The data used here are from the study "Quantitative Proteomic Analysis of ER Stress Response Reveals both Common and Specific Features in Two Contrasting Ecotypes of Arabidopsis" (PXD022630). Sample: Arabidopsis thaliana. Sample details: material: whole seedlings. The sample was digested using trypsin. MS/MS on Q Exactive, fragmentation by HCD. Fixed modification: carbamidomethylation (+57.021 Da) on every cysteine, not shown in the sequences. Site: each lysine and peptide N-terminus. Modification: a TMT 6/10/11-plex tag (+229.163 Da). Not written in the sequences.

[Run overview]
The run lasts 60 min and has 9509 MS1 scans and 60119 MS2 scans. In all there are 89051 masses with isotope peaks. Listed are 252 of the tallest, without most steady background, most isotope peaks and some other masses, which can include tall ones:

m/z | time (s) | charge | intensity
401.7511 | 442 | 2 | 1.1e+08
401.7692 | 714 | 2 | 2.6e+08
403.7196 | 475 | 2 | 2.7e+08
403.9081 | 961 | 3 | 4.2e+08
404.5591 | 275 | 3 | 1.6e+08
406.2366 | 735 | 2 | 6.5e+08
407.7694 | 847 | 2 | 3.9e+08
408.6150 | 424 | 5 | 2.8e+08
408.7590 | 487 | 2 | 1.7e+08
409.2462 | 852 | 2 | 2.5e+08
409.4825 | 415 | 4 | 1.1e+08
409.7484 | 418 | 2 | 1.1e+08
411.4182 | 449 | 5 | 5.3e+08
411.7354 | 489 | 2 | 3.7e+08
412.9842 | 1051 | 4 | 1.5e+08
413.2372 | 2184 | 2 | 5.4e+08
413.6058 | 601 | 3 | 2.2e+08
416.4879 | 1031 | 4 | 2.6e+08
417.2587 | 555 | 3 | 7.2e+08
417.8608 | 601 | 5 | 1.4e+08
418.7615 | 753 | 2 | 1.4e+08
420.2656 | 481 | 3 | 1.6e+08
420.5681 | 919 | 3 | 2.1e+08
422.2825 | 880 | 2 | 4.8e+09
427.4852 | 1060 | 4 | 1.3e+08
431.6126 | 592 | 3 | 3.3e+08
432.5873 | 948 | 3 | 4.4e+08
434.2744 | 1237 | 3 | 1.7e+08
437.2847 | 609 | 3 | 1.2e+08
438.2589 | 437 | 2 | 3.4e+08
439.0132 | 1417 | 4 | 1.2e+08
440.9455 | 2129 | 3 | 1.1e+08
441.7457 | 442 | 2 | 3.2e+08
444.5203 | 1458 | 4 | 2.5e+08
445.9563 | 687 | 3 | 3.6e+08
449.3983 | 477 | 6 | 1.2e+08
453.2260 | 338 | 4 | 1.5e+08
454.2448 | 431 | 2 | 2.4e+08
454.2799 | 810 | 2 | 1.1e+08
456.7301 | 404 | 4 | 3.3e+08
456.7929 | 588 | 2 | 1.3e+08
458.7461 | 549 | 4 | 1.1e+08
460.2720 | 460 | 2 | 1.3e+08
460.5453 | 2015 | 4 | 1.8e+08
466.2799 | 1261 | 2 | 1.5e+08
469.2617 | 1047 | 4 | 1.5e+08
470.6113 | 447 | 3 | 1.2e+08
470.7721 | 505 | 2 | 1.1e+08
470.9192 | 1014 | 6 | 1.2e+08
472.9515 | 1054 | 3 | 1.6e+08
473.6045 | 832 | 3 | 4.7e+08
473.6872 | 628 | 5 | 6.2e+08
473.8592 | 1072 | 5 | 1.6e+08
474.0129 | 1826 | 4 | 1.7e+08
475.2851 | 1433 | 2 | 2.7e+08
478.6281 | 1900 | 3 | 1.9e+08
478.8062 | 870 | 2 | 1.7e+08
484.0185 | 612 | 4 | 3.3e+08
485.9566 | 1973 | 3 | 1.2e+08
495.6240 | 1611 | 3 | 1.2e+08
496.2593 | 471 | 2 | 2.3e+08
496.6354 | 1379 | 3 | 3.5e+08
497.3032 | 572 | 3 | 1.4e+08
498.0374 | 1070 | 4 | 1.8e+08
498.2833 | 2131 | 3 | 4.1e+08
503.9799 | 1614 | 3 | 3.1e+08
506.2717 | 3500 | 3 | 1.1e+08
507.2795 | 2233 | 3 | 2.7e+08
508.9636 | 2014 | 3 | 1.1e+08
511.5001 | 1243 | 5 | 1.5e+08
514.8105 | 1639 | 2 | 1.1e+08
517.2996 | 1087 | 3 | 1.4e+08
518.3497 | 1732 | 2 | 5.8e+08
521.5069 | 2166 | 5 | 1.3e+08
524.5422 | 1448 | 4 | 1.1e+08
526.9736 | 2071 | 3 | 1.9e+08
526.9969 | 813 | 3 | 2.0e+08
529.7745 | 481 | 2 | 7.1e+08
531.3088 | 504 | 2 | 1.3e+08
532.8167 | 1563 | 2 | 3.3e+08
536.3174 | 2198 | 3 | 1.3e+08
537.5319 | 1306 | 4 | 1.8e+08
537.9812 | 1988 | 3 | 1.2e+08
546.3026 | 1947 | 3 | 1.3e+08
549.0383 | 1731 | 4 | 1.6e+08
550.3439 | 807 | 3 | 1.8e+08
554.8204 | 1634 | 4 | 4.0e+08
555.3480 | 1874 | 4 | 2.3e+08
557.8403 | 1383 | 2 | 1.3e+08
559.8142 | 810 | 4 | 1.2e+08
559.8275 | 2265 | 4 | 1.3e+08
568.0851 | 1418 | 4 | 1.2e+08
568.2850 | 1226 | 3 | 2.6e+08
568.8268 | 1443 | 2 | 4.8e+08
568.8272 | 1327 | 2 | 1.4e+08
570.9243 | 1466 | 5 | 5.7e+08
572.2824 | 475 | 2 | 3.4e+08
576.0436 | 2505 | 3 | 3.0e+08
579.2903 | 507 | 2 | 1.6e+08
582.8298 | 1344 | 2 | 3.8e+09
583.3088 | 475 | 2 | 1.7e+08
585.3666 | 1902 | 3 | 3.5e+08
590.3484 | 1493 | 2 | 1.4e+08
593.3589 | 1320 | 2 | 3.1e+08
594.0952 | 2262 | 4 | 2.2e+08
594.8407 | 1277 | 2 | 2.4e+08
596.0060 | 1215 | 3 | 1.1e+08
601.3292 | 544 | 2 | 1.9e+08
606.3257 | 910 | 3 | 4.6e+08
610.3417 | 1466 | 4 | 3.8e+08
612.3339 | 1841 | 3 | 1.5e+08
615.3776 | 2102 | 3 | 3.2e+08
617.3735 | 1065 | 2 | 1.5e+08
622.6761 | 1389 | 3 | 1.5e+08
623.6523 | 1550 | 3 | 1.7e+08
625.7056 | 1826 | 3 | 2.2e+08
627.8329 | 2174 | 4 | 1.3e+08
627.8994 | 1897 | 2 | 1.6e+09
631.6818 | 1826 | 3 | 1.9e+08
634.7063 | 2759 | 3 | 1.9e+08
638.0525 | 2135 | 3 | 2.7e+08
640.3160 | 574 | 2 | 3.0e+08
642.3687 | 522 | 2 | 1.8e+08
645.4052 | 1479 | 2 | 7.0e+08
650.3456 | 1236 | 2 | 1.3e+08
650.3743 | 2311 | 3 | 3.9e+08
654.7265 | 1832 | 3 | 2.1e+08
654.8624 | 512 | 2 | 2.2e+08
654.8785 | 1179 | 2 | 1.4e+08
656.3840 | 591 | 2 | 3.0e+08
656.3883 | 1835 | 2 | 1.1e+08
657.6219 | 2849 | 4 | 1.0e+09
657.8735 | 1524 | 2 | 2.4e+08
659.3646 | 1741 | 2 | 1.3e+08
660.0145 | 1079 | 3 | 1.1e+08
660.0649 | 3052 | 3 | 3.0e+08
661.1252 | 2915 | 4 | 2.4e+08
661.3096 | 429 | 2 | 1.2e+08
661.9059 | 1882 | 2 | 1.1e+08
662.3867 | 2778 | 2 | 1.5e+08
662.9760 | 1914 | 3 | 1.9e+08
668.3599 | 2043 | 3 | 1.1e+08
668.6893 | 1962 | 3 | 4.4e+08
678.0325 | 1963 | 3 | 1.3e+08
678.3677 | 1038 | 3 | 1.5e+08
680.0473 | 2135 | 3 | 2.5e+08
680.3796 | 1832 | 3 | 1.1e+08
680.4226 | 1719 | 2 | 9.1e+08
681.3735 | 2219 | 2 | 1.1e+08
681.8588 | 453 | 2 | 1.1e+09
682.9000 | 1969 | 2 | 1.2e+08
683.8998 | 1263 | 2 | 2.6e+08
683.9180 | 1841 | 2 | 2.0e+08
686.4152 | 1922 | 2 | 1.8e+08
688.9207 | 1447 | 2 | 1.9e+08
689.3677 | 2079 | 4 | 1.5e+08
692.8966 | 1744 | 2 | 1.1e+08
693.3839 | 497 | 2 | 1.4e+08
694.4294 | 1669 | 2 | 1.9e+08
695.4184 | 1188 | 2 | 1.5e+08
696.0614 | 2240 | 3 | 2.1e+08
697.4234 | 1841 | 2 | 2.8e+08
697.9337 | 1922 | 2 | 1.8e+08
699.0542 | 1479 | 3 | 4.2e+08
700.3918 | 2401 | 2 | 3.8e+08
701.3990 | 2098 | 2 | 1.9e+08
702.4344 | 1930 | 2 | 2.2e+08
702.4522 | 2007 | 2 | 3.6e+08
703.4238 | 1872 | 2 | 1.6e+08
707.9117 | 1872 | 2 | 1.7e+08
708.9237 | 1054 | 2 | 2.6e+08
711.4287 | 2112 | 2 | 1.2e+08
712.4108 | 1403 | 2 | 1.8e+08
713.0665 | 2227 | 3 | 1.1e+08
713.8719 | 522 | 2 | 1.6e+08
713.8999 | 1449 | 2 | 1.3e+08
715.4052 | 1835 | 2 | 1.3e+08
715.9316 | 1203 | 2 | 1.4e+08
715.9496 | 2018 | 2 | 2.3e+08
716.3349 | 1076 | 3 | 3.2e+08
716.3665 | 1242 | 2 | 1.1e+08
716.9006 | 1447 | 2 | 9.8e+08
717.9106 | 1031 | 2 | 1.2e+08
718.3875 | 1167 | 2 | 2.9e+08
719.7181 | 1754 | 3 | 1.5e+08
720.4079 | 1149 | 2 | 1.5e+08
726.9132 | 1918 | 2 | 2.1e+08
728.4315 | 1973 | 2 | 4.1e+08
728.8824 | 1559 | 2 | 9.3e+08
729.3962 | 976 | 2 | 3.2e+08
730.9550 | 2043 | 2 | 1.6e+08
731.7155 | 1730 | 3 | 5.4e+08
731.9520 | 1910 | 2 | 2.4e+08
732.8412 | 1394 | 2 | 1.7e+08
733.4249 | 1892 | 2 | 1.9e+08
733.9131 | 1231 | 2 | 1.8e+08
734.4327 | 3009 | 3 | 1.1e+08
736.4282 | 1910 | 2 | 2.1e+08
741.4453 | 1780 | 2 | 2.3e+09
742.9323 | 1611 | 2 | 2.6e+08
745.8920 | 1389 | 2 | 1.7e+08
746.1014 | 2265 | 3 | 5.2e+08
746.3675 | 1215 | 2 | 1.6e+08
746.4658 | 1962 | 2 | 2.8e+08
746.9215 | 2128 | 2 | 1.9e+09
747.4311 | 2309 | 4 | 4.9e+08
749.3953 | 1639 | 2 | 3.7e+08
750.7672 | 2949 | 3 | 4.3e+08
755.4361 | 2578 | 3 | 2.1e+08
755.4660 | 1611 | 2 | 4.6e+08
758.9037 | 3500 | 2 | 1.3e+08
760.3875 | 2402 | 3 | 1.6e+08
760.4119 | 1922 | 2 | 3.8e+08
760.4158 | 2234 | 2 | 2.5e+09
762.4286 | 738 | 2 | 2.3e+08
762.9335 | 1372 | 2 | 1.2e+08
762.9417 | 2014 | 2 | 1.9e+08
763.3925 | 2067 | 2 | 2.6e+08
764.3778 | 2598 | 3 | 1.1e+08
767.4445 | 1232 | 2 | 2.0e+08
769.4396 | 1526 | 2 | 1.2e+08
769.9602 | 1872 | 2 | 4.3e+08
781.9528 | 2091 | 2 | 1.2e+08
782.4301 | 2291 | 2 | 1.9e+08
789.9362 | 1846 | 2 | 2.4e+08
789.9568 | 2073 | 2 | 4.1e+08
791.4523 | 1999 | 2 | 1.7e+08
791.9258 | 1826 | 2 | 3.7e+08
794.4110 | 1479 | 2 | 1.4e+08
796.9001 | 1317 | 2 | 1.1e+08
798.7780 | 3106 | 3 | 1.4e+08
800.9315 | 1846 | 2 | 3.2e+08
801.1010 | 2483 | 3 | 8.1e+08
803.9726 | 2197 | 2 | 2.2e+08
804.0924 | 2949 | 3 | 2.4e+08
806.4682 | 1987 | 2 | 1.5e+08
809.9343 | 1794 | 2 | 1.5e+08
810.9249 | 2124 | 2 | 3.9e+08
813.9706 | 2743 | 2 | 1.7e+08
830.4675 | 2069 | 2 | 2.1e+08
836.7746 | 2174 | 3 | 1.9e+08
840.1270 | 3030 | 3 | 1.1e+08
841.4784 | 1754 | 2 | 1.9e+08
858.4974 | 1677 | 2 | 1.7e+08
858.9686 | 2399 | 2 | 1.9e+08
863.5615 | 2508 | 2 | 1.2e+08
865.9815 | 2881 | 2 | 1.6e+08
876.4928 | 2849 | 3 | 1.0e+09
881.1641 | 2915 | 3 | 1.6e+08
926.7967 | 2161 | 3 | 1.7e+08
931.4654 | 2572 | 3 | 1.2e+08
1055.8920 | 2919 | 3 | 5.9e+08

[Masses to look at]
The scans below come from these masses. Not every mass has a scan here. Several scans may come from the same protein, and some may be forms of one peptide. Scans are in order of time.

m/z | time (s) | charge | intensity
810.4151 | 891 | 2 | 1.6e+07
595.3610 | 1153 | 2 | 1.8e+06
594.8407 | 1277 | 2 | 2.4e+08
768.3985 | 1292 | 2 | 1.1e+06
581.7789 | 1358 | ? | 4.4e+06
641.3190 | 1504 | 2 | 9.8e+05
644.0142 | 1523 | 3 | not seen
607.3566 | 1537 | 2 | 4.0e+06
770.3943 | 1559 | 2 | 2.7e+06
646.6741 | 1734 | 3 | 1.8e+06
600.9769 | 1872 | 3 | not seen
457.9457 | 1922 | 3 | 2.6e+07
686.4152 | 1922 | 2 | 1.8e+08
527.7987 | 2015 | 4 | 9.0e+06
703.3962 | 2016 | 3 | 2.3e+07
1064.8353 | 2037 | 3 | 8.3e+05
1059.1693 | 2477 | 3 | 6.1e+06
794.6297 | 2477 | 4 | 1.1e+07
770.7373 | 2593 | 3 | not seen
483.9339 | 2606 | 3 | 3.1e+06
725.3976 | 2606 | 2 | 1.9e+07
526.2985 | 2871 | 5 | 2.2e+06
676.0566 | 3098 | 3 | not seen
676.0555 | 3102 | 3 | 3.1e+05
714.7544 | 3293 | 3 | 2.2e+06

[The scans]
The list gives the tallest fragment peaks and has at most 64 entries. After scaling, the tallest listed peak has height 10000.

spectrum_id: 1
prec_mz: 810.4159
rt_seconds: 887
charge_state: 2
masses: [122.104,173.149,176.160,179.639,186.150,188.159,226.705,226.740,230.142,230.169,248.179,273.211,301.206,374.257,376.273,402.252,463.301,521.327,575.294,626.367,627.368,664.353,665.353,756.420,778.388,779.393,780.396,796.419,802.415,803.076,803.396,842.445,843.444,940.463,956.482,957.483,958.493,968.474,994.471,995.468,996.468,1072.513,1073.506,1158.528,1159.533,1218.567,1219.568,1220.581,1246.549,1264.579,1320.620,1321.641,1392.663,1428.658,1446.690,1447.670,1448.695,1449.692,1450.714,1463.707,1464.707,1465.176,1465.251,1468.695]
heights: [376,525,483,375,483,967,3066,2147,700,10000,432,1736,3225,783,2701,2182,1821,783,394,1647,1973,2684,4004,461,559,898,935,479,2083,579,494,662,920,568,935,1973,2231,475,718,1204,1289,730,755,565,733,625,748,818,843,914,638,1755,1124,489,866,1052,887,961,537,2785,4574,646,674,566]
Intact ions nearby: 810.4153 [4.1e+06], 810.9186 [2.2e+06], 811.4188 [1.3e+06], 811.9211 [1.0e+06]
Assigned peaks: 230.169 tag ion, 273.211 a1, 301.206 b1, 374.257 a2, 376.273 y1, 402.252 b2, 463.301 y2, 521.327 a3, 626.367 y3, 664.353 b4, 778.388 b5, 842.445 y5, 956.482 y6, 994.471 b7, 1218.567 y8, 1219.568 y8 isotope, 1220.581 y8 2nd isotope
Best match: ATFDNSEYSK [very strong]
Protein: Sedoheptulose-1,7-bisphosphatase, chloroplastic (At3g55800, P46283)

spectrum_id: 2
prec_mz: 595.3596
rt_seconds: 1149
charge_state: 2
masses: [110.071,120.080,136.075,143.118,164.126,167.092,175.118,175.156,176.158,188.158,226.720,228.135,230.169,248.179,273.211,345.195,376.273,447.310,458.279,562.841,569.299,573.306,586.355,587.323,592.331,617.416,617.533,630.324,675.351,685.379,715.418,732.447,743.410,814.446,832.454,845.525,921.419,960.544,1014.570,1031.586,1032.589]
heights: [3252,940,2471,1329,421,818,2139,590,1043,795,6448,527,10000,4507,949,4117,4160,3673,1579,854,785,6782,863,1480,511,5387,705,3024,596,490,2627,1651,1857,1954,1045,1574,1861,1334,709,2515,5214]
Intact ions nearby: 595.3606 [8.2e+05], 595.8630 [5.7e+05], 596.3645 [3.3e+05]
Assigned peaks: 230.169 tag ion, 345.195 b1, 376.273 y1, 447.310 y2, 458.279 b2, 573.306 b3, 586.355 p-H2O++, 617.416 y4, 630.324 b4, 715.418 y5-NH3, 732.447 y5, 743.410 b5, 814.446 b6, 845.525 y6
Best match: DLDGIAK [very strong]
Protein: Cell division control protein 48 homolog C (CDC48C, Q9SS94)

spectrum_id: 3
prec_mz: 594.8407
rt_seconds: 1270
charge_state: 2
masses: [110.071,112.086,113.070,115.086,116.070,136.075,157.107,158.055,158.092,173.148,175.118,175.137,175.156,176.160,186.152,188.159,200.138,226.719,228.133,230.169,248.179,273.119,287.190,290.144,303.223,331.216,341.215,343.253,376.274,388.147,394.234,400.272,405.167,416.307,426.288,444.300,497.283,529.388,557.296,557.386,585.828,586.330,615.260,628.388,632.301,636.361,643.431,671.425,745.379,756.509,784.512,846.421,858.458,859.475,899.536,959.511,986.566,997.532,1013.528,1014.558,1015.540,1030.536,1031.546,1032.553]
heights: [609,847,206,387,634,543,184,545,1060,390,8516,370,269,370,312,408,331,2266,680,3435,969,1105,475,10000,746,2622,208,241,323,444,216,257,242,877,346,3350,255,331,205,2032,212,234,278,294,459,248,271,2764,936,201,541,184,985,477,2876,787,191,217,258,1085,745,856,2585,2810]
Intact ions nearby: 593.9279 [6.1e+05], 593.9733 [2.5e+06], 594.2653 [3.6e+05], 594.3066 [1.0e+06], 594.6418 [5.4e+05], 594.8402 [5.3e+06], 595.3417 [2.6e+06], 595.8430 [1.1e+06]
Assigned peaks: 112.086 Imm-R-NH3, 157.107 y1-H2O, 158.092 y1-NH3, 175.118 y1, 200.138 internal-IN-CO, 228.133 internal-IN, 230.169 tag ion, 273.119 y2-NH3, 290.144 y2, 303.223 a1, 331.216 b1, 341.215 internal-IIN, 388.147 y3-NH3, 405.167 y3, 416.307 a2, 426.288 b2-H2O, 444.300 b2, 529.388 a3, 557.386 b3, 585.828 p-H2O++, 586.330 p-NH3++, 632.301 y5, 643.431 a4, 671.425 b4, 745.379 y6, 756.509 a5, 784.512 b5, 858.458 y7, 859.475 y7 isotope, 899.536 b6, 986.566 a7, 997.532 b7-NH3, 1014.558 b7
Best match: TIINLDDR [very strong]
Protein: Sedoheptulose-1,7-bisphosphatase, chloroplastic (At3g55800, P46283)

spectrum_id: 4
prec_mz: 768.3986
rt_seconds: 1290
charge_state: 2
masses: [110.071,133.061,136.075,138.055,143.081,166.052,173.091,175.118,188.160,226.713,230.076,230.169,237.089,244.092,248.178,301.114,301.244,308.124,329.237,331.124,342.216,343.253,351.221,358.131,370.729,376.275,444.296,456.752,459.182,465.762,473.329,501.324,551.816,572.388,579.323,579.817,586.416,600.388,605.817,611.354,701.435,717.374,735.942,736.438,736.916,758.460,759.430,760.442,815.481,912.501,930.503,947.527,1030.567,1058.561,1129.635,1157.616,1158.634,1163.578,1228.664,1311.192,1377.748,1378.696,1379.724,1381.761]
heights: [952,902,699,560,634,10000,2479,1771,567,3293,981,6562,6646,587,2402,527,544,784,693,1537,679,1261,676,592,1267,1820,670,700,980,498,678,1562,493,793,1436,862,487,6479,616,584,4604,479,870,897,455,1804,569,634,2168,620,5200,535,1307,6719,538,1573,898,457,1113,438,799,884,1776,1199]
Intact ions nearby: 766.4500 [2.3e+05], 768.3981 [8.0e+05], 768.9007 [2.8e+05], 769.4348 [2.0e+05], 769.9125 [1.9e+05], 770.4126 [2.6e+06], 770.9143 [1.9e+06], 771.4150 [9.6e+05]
Assigned peaks: 143.081 internal-AA, 166.052 y1, 173.091 y2-CH4SO, 230.076 internal-GGD, 230.169 tag ion, 237.089 y2, 244.092 internal-DQ, 301.114 internal-GDQ, 308.124 y3, 331.124 internal-TGGD, 343.253 b1, 358.131 internal-GGDQ, 444.296 b2, 473.329 a3, 501.324 b3, 572.388 a4, 600.388 b4, 701.435 b5, 758.460 b6, 815.481 b7, 912.501 b8-H2O, 930.503 b8, 1030.567 a9, 1058.561 b9, 1129.635 a10, 1157.616 b10, 1158.634 b10 isotope, 1228.664 b11
Best match: LTGVTGGDQVAAAM[Oxidation] [very strong]
Protein: a variant or close relative of Sedoheptulose-1,7-bisphosphatase, chloroplastic (At3g55800, P46283)

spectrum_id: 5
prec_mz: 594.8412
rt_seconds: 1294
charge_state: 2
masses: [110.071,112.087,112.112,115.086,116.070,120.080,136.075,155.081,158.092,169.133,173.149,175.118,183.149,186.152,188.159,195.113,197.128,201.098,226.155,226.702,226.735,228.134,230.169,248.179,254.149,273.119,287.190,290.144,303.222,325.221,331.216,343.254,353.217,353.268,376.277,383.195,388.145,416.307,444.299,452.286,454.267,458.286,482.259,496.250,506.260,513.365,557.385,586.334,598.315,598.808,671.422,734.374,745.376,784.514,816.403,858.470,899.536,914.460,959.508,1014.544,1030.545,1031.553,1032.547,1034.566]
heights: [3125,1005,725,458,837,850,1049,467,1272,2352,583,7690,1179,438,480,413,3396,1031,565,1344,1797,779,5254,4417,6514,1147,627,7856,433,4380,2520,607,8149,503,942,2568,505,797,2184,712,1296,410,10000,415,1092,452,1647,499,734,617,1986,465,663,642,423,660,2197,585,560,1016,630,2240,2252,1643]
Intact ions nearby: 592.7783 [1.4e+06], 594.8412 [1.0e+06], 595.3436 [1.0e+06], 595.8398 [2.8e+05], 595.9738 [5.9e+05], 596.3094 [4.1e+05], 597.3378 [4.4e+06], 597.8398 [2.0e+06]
Same precursor as scan 3 and at about the same time. Shared peaks include that scan's b4, b5, b6, b7, y1, y2, y6 and y7.
Assigned peaks: 112.087 Imm-R-NH3, 158.092 y1-NH3, 175.118 y1, 230.169 tag ion, 273.119 y2-NH3, 290.144 y2, 303.222 a1, 331.216 b1, 388.145 y3-NH3, 416.307 a2, 444.299 b2, 557.385 b3, 586.334 p-NH3++, 671.422 b4, 745.376 y6, 784.514 b5, 858.470 y7, 899.536 b6, 1014.544 b7
Best match: TIINLDDR [very strong]
Protein: Sedoheptulose-1,7-bisphosphatase, chloroplastic (At3g55800, P46283)

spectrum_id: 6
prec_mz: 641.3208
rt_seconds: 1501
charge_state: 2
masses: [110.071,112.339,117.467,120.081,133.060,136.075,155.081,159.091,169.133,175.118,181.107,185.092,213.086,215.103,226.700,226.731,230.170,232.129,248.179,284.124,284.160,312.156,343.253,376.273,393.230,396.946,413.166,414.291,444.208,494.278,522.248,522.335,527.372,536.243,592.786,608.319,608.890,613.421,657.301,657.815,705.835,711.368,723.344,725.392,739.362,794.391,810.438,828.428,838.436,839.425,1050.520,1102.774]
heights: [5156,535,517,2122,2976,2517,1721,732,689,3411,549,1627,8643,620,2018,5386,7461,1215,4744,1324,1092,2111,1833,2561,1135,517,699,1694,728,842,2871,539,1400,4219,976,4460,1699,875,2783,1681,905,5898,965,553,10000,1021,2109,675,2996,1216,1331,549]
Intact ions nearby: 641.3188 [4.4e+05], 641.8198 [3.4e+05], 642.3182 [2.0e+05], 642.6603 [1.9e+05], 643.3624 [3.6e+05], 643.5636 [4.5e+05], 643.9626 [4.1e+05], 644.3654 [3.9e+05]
Assigned peaks: 133.060 y1, 136.075 Imm-Y, 215.103 y2-NH3, 230.170 tag ion, 232.129 y2, 312.156 internal-VPD, 393.230 b1, 444.208 y4, 494.278 b2, 608.319 b4, 711.368 a5, 739.362 b5, 810.438 a6, 838.436 b6, 1050.520 b8
Best match: YTGGMVPDVN [very strong]
Protein: Sedoheptulose-1,7-bisphosphatase, chloroplastic (At3g55800, P46283)

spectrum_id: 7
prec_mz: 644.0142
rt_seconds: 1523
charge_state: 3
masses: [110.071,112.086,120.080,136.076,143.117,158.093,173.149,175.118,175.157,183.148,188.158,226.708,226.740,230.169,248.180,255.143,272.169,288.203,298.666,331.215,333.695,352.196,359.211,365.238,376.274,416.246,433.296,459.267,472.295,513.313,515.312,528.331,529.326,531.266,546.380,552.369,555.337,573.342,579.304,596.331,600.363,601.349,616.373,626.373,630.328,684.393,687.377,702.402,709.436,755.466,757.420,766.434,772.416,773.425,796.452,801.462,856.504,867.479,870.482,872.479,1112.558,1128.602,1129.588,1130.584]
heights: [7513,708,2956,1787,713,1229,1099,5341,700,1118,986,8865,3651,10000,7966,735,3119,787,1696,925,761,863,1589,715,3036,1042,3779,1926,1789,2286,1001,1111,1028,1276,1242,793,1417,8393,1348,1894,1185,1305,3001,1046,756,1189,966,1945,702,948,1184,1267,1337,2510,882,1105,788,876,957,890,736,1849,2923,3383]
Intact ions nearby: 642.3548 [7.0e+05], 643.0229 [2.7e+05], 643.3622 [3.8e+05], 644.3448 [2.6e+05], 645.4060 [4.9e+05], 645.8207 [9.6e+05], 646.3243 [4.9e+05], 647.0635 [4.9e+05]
Assigned peaks: 110.071 Imm-H, 112.086 Imm-R-NH3, 120.080 Imm-F, 158.093 y1-NH3, 175.118 y1, 230.169 tag ion, 298.666 y6++, 459.267 y5, 579.304 y6-NH3, 596.331 y6, 601.349 b4, 684.393 b5-H2O, 702.402 b5, 766.434 y8, 801.462 b6, 867.479 y9, 1112.558 y11-NH3, 1129.588 y11, 1130.584 y11 isotope
Best match: GVQSTVFDTGIHGLGGR [very strong]
Protein: AT3g04650/F7O18_13 (At3g04650, Q9SR09)

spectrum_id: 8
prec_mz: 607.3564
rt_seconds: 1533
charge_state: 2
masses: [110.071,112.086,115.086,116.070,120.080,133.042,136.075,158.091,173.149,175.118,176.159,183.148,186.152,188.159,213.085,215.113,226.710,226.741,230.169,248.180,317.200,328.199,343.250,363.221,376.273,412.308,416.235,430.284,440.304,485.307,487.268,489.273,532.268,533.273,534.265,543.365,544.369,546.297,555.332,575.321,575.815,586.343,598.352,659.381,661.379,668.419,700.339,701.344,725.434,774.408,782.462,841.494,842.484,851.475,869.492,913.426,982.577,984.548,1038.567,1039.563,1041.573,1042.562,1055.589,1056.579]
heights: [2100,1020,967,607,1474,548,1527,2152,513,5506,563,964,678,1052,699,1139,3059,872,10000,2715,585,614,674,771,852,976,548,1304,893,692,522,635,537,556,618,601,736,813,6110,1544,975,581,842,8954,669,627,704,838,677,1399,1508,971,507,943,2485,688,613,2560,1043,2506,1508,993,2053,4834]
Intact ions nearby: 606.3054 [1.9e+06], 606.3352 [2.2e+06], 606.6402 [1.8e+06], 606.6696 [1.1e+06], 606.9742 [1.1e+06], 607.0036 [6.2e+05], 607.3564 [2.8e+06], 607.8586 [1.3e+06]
Assigned peaks: 112.086 Imm-R-NH3, 158.091 y1-NH3, 175.118 y1, 215.113 y2-NH3, 230.169 tag ion, 328.199 y3-NH3, 412.308 a2, 440.304 b2, 489.273 y5, 546.297 y6, 555.332 b3, 598.352 p-H2O++, 659.381 y7, 668.419 b4, 725.434 b5, 774.408 y8, 782.462 b6, 841.494 a7, 842.484 a7 isotope, 851.475 b7-H2O, 869.492 b7, 982.577 b8
Best match: PIDLGGSLGR [very strong]
Protein: Glutamate dehydrogenase 2 (GDH2, Q38946) (or a close relative)

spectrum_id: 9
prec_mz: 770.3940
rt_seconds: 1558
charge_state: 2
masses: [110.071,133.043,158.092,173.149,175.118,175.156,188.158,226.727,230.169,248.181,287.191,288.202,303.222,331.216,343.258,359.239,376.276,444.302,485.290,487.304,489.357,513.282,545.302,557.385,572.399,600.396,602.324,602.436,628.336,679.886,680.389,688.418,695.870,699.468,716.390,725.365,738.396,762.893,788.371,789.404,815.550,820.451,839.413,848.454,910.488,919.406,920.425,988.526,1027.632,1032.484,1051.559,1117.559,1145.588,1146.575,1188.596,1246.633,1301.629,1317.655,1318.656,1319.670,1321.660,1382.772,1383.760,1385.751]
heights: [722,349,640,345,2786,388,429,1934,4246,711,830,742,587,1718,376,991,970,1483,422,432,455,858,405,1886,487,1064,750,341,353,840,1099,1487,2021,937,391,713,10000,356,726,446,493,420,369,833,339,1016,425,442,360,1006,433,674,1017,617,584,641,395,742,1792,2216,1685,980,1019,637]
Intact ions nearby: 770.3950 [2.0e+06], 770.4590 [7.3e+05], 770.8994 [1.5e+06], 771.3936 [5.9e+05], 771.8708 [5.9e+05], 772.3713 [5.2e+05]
Assigned peaks: 133.043 Imm-C(cam), 158.092 y1-NH3, 175.118 y1, 230.169 tag ion, 288.202 y2, 303.222 a1, 331.216 b1, 359.239 y3, 444.302 b2, 545.302 y5, 557.385 b3, 628.336 y6-CH4SO, 688.418 b4, 738.396 p-CH4SO++, 788.371 y7-CH4SO, 820.451 a5, 848.454 b5, 919.406 y8-CH4SO, 988.526 b7-CH4SO, 1032.484 y9-CH4SO, 1117.559 b8-CH4SO, 1145.588 y10-CH4SO, 1146.575 y10-CH4SO isotope, 1188.596 b9-CH4SO
Best match: TLLMCM[Oxidation]GEALR [very strong]
Protein: Sedoheptulose-1,7-bisphosphatase, chloroplastic (At3g55800, P46283)

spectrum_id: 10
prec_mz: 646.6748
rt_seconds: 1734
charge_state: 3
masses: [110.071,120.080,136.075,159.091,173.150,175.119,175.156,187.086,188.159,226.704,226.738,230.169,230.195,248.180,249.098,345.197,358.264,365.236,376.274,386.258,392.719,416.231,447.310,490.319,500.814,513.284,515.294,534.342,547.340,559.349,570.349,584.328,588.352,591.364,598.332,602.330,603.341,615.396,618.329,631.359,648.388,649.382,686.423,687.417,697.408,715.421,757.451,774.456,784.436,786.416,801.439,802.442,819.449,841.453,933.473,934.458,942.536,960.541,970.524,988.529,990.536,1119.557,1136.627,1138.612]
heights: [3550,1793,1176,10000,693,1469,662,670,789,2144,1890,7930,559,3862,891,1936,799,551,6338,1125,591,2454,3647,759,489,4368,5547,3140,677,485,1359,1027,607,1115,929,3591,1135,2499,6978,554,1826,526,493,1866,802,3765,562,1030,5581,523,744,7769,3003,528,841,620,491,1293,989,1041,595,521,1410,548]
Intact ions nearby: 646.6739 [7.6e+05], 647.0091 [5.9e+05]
Assigned peaks: 159.091 Imm-W, 230.169 tag ion, 358.264 a2, 376.274 y1, 386.258 b2, 447.310 y2, 515.294 b3, 534.342 y3, 584.328 b4-H2O, 602.330 b4, 603.341 b4 isotope, 631.359 y4-NH3, 648.388 y4, 649.382 y4 isotope, 687.417 a5, 697.408 b5-H2O, 715.421 b5, 774.456 a6, 784.436 b6-H2O, 801.439 y6-H2O, 802.442 b6, 819.449 y6, 933.473 y7-NH3, 960.541 a7, 970.524 b7-H2O, 988.529 b7, 1119.557 b8
Best match: GVESLSWMGNNSAK [very strong]
Protein: AT3g04650/F7O18_13 (At3g04650, Q9SR09)

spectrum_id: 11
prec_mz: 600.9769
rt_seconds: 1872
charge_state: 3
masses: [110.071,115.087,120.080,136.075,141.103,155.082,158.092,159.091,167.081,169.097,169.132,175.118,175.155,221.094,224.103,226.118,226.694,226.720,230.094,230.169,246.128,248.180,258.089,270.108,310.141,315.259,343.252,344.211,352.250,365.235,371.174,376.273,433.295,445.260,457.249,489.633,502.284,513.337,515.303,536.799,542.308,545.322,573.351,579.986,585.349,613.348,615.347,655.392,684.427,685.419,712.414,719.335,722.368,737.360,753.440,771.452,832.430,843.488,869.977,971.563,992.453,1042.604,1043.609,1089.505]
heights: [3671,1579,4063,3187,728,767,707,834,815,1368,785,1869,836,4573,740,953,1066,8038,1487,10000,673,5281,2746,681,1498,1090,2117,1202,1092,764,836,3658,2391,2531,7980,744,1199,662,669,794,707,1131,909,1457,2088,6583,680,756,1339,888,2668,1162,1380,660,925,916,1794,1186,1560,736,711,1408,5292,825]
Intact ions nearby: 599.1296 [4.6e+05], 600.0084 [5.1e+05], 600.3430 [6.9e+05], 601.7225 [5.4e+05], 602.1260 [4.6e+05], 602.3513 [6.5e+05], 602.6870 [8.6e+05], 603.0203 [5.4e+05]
Assigned peaks: 120.080 Imm-F, 158.092 y1-NH3, 175.118 y1, 230.169 tag ion, 344.211 b1, 371.174 internal-PCI, 445.260 b2, 457.249 y4, 542.308 b3, 585.349 a4, 613.348 b4, 684.427 a5, 685.419 a5 isotope, 712.414 b5, 719.335 y6, 832.430 y7, 992.453 y8, 1089.505 y9
Best match: NTPAVPCIFDPQGR [very strong]
Protein: AT3g04650/F7O18_13 (At3g04650, Q9SR09)

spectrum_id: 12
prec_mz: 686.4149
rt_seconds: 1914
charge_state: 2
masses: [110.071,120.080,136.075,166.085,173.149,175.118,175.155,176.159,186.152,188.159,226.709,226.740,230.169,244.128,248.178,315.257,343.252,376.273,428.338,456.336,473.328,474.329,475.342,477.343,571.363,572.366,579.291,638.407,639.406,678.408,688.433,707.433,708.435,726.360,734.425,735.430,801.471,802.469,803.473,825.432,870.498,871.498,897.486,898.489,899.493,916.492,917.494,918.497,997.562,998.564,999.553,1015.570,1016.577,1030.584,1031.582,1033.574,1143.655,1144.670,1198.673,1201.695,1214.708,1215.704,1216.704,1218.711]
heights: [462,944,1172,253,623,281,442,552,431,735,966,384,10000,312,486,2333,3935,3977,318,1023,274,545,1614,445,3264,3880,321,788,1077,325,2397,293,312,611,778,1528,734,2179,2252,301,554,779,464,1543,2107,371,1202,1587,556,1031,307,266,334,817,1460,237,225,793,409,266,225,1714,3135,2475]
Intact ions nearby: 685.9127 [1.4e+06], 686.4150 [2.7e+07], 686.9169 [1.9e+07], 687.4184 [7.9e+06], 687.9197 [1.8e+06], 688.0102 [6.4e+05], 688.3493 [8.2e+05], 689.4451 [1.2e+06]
Assigned peaks: 136.075 Imm-Y, 230.169 tag ion, 315.257 a1, 343.252 b1, 376.273 y1, 428.338 a2, 456.336 b2, 475.342 y2, 571.363 b3, 638.407 y3, 734.425 b4, 801.471 y4, 897.486 b5, 898.489 y5-H2O, 916.492 y5
Best match: LIDYYVK [very strong]
Protein: Sedoheptulose-1,7-bisphosphatase, chloroplastic (At3g55800, P46283)

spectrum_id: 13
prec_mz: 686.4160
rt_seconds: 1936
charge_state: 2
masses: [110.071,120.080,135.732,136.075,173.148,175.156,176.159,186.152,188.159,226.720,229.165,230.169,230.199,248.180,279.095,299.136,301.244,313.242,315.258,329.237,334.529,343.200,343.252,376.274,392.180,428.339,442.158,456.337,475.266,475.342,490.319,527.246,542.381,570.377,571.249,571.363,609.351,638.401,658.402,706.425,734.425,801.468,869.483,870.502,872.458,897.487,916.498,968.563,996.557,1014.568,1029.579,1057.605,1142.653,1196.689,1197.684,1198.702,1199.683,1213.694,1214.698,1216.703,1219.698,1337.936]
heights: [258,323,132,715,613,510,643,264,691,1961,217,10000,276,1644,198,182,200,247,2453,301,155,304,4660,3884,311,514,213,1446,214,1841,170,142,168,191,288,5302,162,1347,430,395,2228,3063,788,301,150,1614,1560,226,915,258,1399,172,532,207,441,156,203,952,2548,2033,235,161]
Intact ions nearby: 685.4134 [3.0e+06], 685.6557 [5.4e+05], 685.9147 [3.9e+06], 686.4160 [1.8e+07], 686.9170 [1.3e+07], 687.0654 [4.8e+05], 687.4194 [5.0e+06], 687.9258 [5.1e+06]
The same precursor as scan 12 and at about the same time. Shared peaks include scan 12's b3, b4, b5, y1, y2, y3, y4 and y5.
Assigned peaks: 136.075 Imm-Y, 230.169 tag ion, 279.095 internal-DY, 315.258 a1, 343.252 b1, 376.274 y1, 392.180 internal-IDY, 428.339 a2, 442.158 internal-DYY, 456.337 b2, 475.342 y2, 571.363 b3, 638.401 y3, 706.425 a4, 734.425 b4, 801.468 y4, 869.483 a5, 897.487 b5, 916.498 y5, 968.563 a6, 996.557 b6, 1029.579 y6
Best match: LIDYYVK [very strong]
Protein: Sedoheptulose-1,7-bisphosphatase, chloroplastic (At3g55800, P46283)

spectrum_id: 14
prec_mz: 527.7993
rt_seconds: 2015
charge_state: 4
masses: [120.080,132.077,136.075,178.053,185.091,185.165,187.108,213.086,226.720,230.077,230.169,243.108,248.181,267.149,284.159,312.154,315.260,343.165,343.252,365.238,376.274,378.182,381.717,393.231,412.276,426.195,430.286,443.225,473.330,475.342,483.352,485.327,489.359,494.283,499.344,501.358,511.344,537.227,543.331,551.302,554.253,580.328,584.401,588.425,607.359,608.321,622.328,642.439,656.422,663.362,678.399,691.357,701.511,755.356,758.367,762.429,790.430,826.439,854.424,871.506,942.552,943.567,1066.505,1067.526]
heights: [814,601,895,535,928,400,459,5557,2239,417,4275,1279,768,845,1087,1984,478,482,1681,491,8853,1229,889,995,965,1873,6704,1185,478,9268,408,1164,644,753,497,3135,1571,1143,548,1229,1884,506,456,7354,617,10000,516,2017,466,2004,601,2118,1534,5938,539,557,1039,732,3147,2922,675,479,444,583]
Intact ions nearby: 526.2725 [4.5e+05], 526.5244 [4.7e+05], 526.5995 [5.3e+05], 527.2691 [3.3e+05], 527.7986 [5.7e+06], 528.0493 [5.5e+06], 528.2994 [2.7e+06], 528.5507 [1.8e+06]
Relative to scan 6, the neutral mass is about 826.54 Da heavier. The peaks in common include that scan's b1, b2 and b4.
Assigned peaks: 136.075 Imm-Y, 185.091 internal-PD-CO, 213.086 internal-PD, 230.169 tag ion, 243.108 internal-NQ, 312.154 internal-VPD, 365.238 a1, 376.274 y1, 393.231 b1, 426.195 internal-PDVN, 475.342 y2, 494.283 b2, 551.302 b3, 554.253 internal-PDVNQ, 580.328 a4, 588.425 y3, 608.321 b4, 691.357 b5-CH4SO, 701.511 y4, 755.356 b5, 790.430 b6-CH4SO, 826.439 a6, 854.424 b6, 1066.505 b8, 1067.526 b8 isotope
Best match: YTGGM[Oxidation]VPDVNQIIVK [very strong]
Protein: Sedoheptulose-1,7-bisphosphatase, chloroplastic (At3g55800, P46283)

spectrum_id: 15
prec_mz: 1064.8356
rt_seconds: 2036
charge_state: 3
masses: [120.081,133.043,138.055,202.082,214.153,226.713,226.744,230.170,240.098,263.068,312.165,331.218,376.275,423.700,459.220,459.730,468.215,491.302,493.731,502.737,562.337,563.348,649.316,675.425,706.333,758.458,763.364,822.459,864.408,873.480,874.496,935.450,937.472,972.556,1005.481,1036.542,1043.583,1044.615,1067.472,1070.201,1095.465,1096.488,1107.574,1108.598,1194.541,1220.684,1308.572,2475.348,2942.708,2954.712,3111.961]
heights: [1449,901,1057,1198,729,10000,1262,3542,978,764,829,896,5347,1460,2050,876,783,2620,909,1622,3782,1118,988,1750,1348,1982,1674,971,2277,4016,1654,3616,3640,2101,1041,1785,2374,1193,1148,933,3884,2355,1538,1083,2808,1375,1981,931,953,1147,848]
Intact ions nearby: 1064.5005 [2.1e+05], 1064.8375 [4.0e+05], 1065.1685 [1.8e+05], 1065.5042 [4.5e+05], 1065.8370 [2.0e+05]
Assigned peaks: 120.081 Imm-F, 133.043 Imm-C(cam), 202.082 internal-NS, 230.170 tag ion, 263.068 internal-DM[Oxidation], 331.218 b1, 376.275 y1, 491.302 y2, 562.337 y3, 563.348 y3 isotope, 649.316 b4, 675.425 y4, 706.333 b5, 758.458 y5-CH4SO, 763.364 b6, 822.459 y5, 864.408 b7, 873.480 y6-CH4SO, 874.496 y6-CH4SO isotope, 935.450 b8, 937.472 y6, 972.556 y7-CH4SO, 1036.542 y7, 1043.583 y8-CH4SO, 1067.472 a9, 1095.465 b9, 1107.574 y8, 1194.541 b10, 1220.684 y9, 1308.572 b11
Best match: TASCGGTACVNSFGDEQLAVDM[Oxidation]LADK picked at isotope +1 [very strong]
Protein: Sedoheptulose-1,7-bisphosphatase, chloroplastic (At3g55800, P46283)

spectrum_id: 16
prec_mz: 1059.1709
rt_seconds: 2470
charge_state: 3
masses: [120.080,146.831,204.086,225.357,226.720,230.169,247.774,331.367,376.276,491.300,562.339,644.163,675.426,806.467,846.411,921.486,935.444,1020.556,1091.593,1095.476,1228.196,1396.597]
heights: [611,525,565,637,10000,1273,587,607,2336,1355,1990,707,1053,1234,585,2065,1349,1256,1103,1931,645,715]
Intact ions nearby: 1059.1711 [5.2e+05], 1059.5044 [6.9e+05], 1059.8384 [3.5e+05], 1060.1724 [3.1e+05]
Assigned peaks: 120.080 Imm-F, 230.169 tag ion, 376.276 y1, 491.300 y2, 562.339 y3, 675.426 y4, 806.467 y5, 846.411 b7-H2O, 921.486 y6, 935.444 b8, 1020.556 y7, 1091.593 y8, 1095.476 b9
Best match: TASCGGTACVNSFGDEQLAVDMLADK [strong]
Protein: Sedoheptulose-1,7-bisphosphatase, chloroplastic (At3g55800, P46283)

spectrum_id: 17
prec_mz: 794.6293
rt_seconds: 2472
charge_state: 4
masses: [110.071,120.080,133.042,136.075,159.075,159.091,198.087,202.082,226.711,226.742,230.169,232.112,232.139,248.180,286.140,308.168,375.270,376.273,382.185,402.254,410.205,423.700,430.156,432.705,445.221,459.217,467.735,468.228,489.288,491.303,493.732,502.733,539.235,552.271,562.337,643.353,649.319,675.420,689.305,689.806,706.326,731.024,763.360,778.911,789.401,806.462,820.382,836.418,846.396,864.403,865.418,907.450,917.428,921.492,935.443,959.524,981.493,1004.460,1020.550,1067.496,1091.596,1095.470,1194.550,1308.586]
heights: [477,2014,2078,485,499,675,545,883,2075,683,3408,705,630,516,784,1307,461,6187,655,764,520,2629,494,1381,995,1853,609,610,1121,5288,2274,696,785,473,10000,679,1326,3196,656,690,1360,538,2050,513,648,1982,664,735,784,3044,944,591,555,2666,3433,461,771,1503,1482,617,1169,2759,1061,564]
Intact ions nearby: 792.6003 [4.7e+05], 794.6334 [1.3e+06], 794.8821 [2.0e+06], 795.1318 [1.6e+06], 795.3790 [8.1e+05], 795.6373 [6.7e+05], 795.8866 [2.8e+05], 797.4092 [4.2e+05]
The same neutral mass as scan 16, in a different charge state and at about the same time. Recurring here: scan 16's y1, y2, y3, y4, y5, y6, y7 and y8.
Assigned peaks: 120.080 Imm-F, 133.042 Imm-C(cam), 159.075 internal-AS, 202.082 internal-NS, 230.169 tag ion, 286.140 internal-AVD, 376.273 y1, 402.254 b2, 430.156 internal-GDEQ, 489.288 b3, 491.303 y2, 562.337 y3, 649.319 b4, 675.420 y4, 706.326 b5, 763.360 b6, 806.462 y5, 836.418 a7, 846.396 b7-H2O, 864.403 b7, 865.418 b7 isotope, 907.450 a8, 917.428 b8-H2O, 921.492 y6, 935.443 b8, 1020.550 y7, 1091.596 y8, 1095.470 b9, 1194.550 b10, 1308.586 b11
Best match: TASCGGTACVNSFGDEQLAVDMLADK [very strong]
Protein: Sedoheptulose-1,7-bisphosphatase, chloroplastic (At3g55800, P46283)

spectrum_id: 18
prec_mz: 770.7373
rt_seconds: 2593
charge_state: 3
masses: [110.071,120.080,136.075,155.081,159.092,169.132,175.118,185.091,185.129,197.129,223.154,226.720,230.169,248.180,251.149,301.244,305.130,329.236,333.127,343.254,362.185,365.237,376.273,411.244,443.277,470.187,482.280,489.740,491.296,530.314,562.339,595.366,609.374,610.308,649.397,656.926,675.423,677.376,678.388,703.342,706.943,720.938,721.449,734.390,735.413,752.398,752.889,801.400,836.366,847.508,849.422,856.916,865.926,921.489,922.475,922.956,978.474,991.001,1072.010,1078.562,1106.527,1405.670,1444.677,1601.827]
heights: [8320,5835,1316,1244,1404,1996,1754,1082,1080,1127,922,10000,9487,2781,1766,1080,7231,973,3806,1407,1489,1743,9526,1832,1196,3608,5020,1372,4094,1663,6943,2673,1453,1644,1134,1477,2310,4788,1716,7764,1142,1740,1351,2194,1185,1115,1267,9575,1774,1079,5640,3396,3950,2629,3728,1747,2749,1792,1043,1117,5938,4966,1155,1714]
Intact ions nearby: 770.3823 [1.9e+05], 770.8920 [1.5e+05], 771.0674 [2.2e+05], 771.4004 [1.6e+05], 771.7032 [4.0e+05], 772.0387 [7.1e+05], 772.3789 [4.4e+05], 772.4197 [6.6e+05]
Relative to scan 17, the neutral mass is about 865.30 Da lighter. The peaks in common include that scan's y1, y2, y3, y4 and y6. Moved by the same mass: that scan's b11 to 443.277 (b2 here).
Assigned peaks: 120.080 Imm-F, 230.169 tag ion, 301.244 a1, 329.236 b1, 376.273 y1, 443.277 b2, 491.296 y2, 530.314 b3, 562.339 y3, 675.423 y4, 677.376 b4, 678.388 b4 isotope, 734.390 b5, 849.422 b6, 921.489 y6, 978.474 b7, 1106.527 b8
Best match: VNSFGDEQLAVDMLADK [very strong]
Protein: Sedoheptulose-1,7-bisphosphatase, chloroplastic (At3g55800, P46283)

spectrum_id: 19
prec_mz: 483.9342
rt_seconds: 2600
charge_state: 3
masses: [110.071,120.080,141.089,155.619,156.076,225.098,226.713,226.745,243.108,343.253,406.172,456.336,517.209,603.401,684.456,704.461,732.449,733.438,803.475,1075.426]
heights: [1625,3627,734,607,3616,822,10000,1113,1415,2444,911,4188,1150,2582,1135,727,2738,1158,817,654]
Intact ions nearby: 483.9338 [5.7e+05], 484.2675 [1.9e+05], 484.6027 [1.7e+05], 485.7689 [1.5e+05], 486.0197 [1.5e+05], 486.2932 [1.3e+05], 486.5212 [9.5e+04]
Assigned peaks: 110.071 Imm-H, 120.080 Imm-F, 156.076 y1, 225.098 y2-H2O, 243.108 y2, 343.253 b1, 406.172 y3, 456.336 b2, 517.209 y4-NH3, 603.401 b3, 704.461 a4, 732.449 b4, 803.475 b5
Best match: LLFEALQYSH [very strong]
Protein: Sedoheptulose-1,7-bisphosphatase, chloroplastic (At3g55800, P46283)

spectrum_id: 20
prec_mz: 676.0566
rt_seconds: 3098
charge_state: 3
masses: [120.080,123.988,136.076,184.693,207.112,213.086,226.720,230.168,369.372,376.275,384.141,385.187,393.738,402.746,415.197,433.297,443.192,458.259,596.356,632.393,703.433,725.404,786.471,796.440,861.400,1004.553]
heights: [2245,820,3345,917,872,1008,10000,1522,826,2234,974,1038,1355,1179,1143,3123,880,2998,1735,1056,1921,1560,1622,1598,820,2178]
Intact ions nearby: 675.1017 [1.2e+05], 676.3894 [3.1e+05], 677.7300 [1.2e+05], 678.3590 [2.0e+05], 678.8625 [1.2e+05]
Assigned peaks: 120.080 Imm-F, 136.076 Imm-Y, 230.168 tag ion, 376.275 y1, 433.297 y2, 596.356 y3, 632.393 b4, 703.433 b5, 725.404 y4, 786.471 b6-H2O, 796.440 y5, 1004.553 b8
Best match: GVVFATEALLAEYGK [very strong]
Protein: Glutamate dehydrogenase 2 (GDH2, Q38946)

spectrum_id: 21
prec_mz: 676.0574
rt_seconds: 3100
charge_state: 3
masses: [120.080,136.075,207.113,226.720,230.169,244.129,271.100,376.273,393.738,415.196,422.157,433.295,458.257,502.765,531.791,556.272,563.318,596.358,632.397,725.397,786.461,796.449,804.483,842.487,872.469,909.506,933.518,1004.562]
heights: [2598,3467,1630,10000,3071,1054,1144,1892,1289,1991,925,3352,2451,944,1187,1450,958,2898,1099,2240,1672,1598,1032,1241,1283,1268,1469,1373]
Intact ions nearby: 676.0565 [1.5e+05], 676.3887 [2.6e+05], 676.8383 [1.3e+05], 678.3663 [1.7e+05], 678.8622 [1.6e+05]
The same precursor as scan 20 and at about the same time. Shared peaks include scan 20's b4, b8, y1, y2, y3, y4 and y5.
Assigned peaks: 120.080 Imm-F, 136.075 Imm-Y, 230.169 tag ion, 376.273 y1, 433.295 y2, 596.358 y3, 632.397 b4, 725.397 y4, 786.461 b6-H2O, 796.449 y5, 804.483 b6, 909.506 y6, 933.518 b7, 1004.562 b8
Best match: GVVFATEALLAEYGK [very strong]
Protein: Glutamate dehydrogenase 2 (GDH2, Q38946)

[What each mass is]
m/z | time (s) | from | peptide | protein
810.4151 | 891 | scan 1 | ATFDNSEYSK | At3g55800
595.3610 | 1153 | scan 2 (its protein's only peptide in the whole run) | DLDGIAK | CDC48C (rests on one peptide)
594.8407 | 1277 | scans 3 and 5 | TIINLDDR | At3g55800
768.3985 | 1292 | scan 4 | LTGVTGGDQVAAAM[Oxidation] | a variant or close relative of At3g55800
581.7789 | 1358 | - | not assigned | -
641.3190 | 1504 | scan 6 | YTGGMVPDVN | At3g55800
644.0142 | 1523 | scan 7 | GVQSTVFDTGIHGLGGR | AT3g04650/F7O18_13 (Q9SR09)
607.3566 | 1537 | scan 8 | PIDLGGSLGR | GDH2 (or a close relative)
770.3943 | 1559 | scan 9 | TLLMCM[Oxidation]GEALR | At3g55800
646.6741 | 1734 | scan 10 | GVESLSWMGNNSAK | AT3g04650/F7O18_13 (Q9SR09)
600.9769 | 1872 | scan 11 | NTPAVPCIFDPQGR | AT3g04650/F7O18_13 (Q9SR09)
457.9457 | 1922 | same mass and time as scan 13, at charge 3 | LIDYYVK | At3g55800
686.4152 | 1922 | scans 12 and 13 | LIDYYVK | At3g55800
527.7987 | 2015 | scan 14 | YTGGM[Oxidation]VPDVNQIIVK | At3g55800
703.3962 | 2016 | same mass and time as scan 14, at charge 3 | YTGGM[Oxidation]VPDVNQIIVK | At3g55800
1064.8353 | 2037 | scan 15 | TASCGGTACVNSFGDEQLAVDM[Oxidation]LADK picked at isotope +1 | At3g55800
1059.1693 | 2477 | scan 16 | TASCGGTACVNSFGDEQLAVDMLADK | At3g55800
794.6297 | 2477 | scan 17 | TASCGGTACVNSFGDEQLAVDMLADK | At3g55800
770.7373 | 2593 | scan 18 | VNSFGDEQLAVDMLADK | At3g55800
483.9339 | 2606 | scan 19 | LLFEALQYSH | At3g55800
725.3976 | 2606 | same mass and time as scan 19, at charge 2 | LLFEALQYSH | At3g55800
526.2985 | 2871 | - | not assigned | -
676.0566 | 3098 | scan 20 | GVVFATEALLAEYGK | GDH2
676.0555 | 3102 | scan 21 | GVVFATEALLAEYGK | GDH2
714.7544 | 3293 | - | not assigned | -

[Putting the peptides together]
- Scans 1, 3, 4, 5, 6, 9, 12, 13, 14, 15, 16, 17, 18 and 19: 10 peptides of Sedoheptulose-1,7-bisphosphatase, chloroplastic (At3g55800, P46283) or of its close relatives.
- Scans 7, 10 and 11: 3 peptides of AT3g04650/F7O18_13 (At3g04650, Q9SR09). These scans cover residues 115-131, 307-320 and 395-408 of its 486 residues.
- Scans 8, 20 and 21: 2 peptides of Glutamate dehydrogenase 2 (GDH2, Q38946). These scans cover residues 172-181 and 188-202 of its 411 residues. 1 of the peptides could also come from a close relative.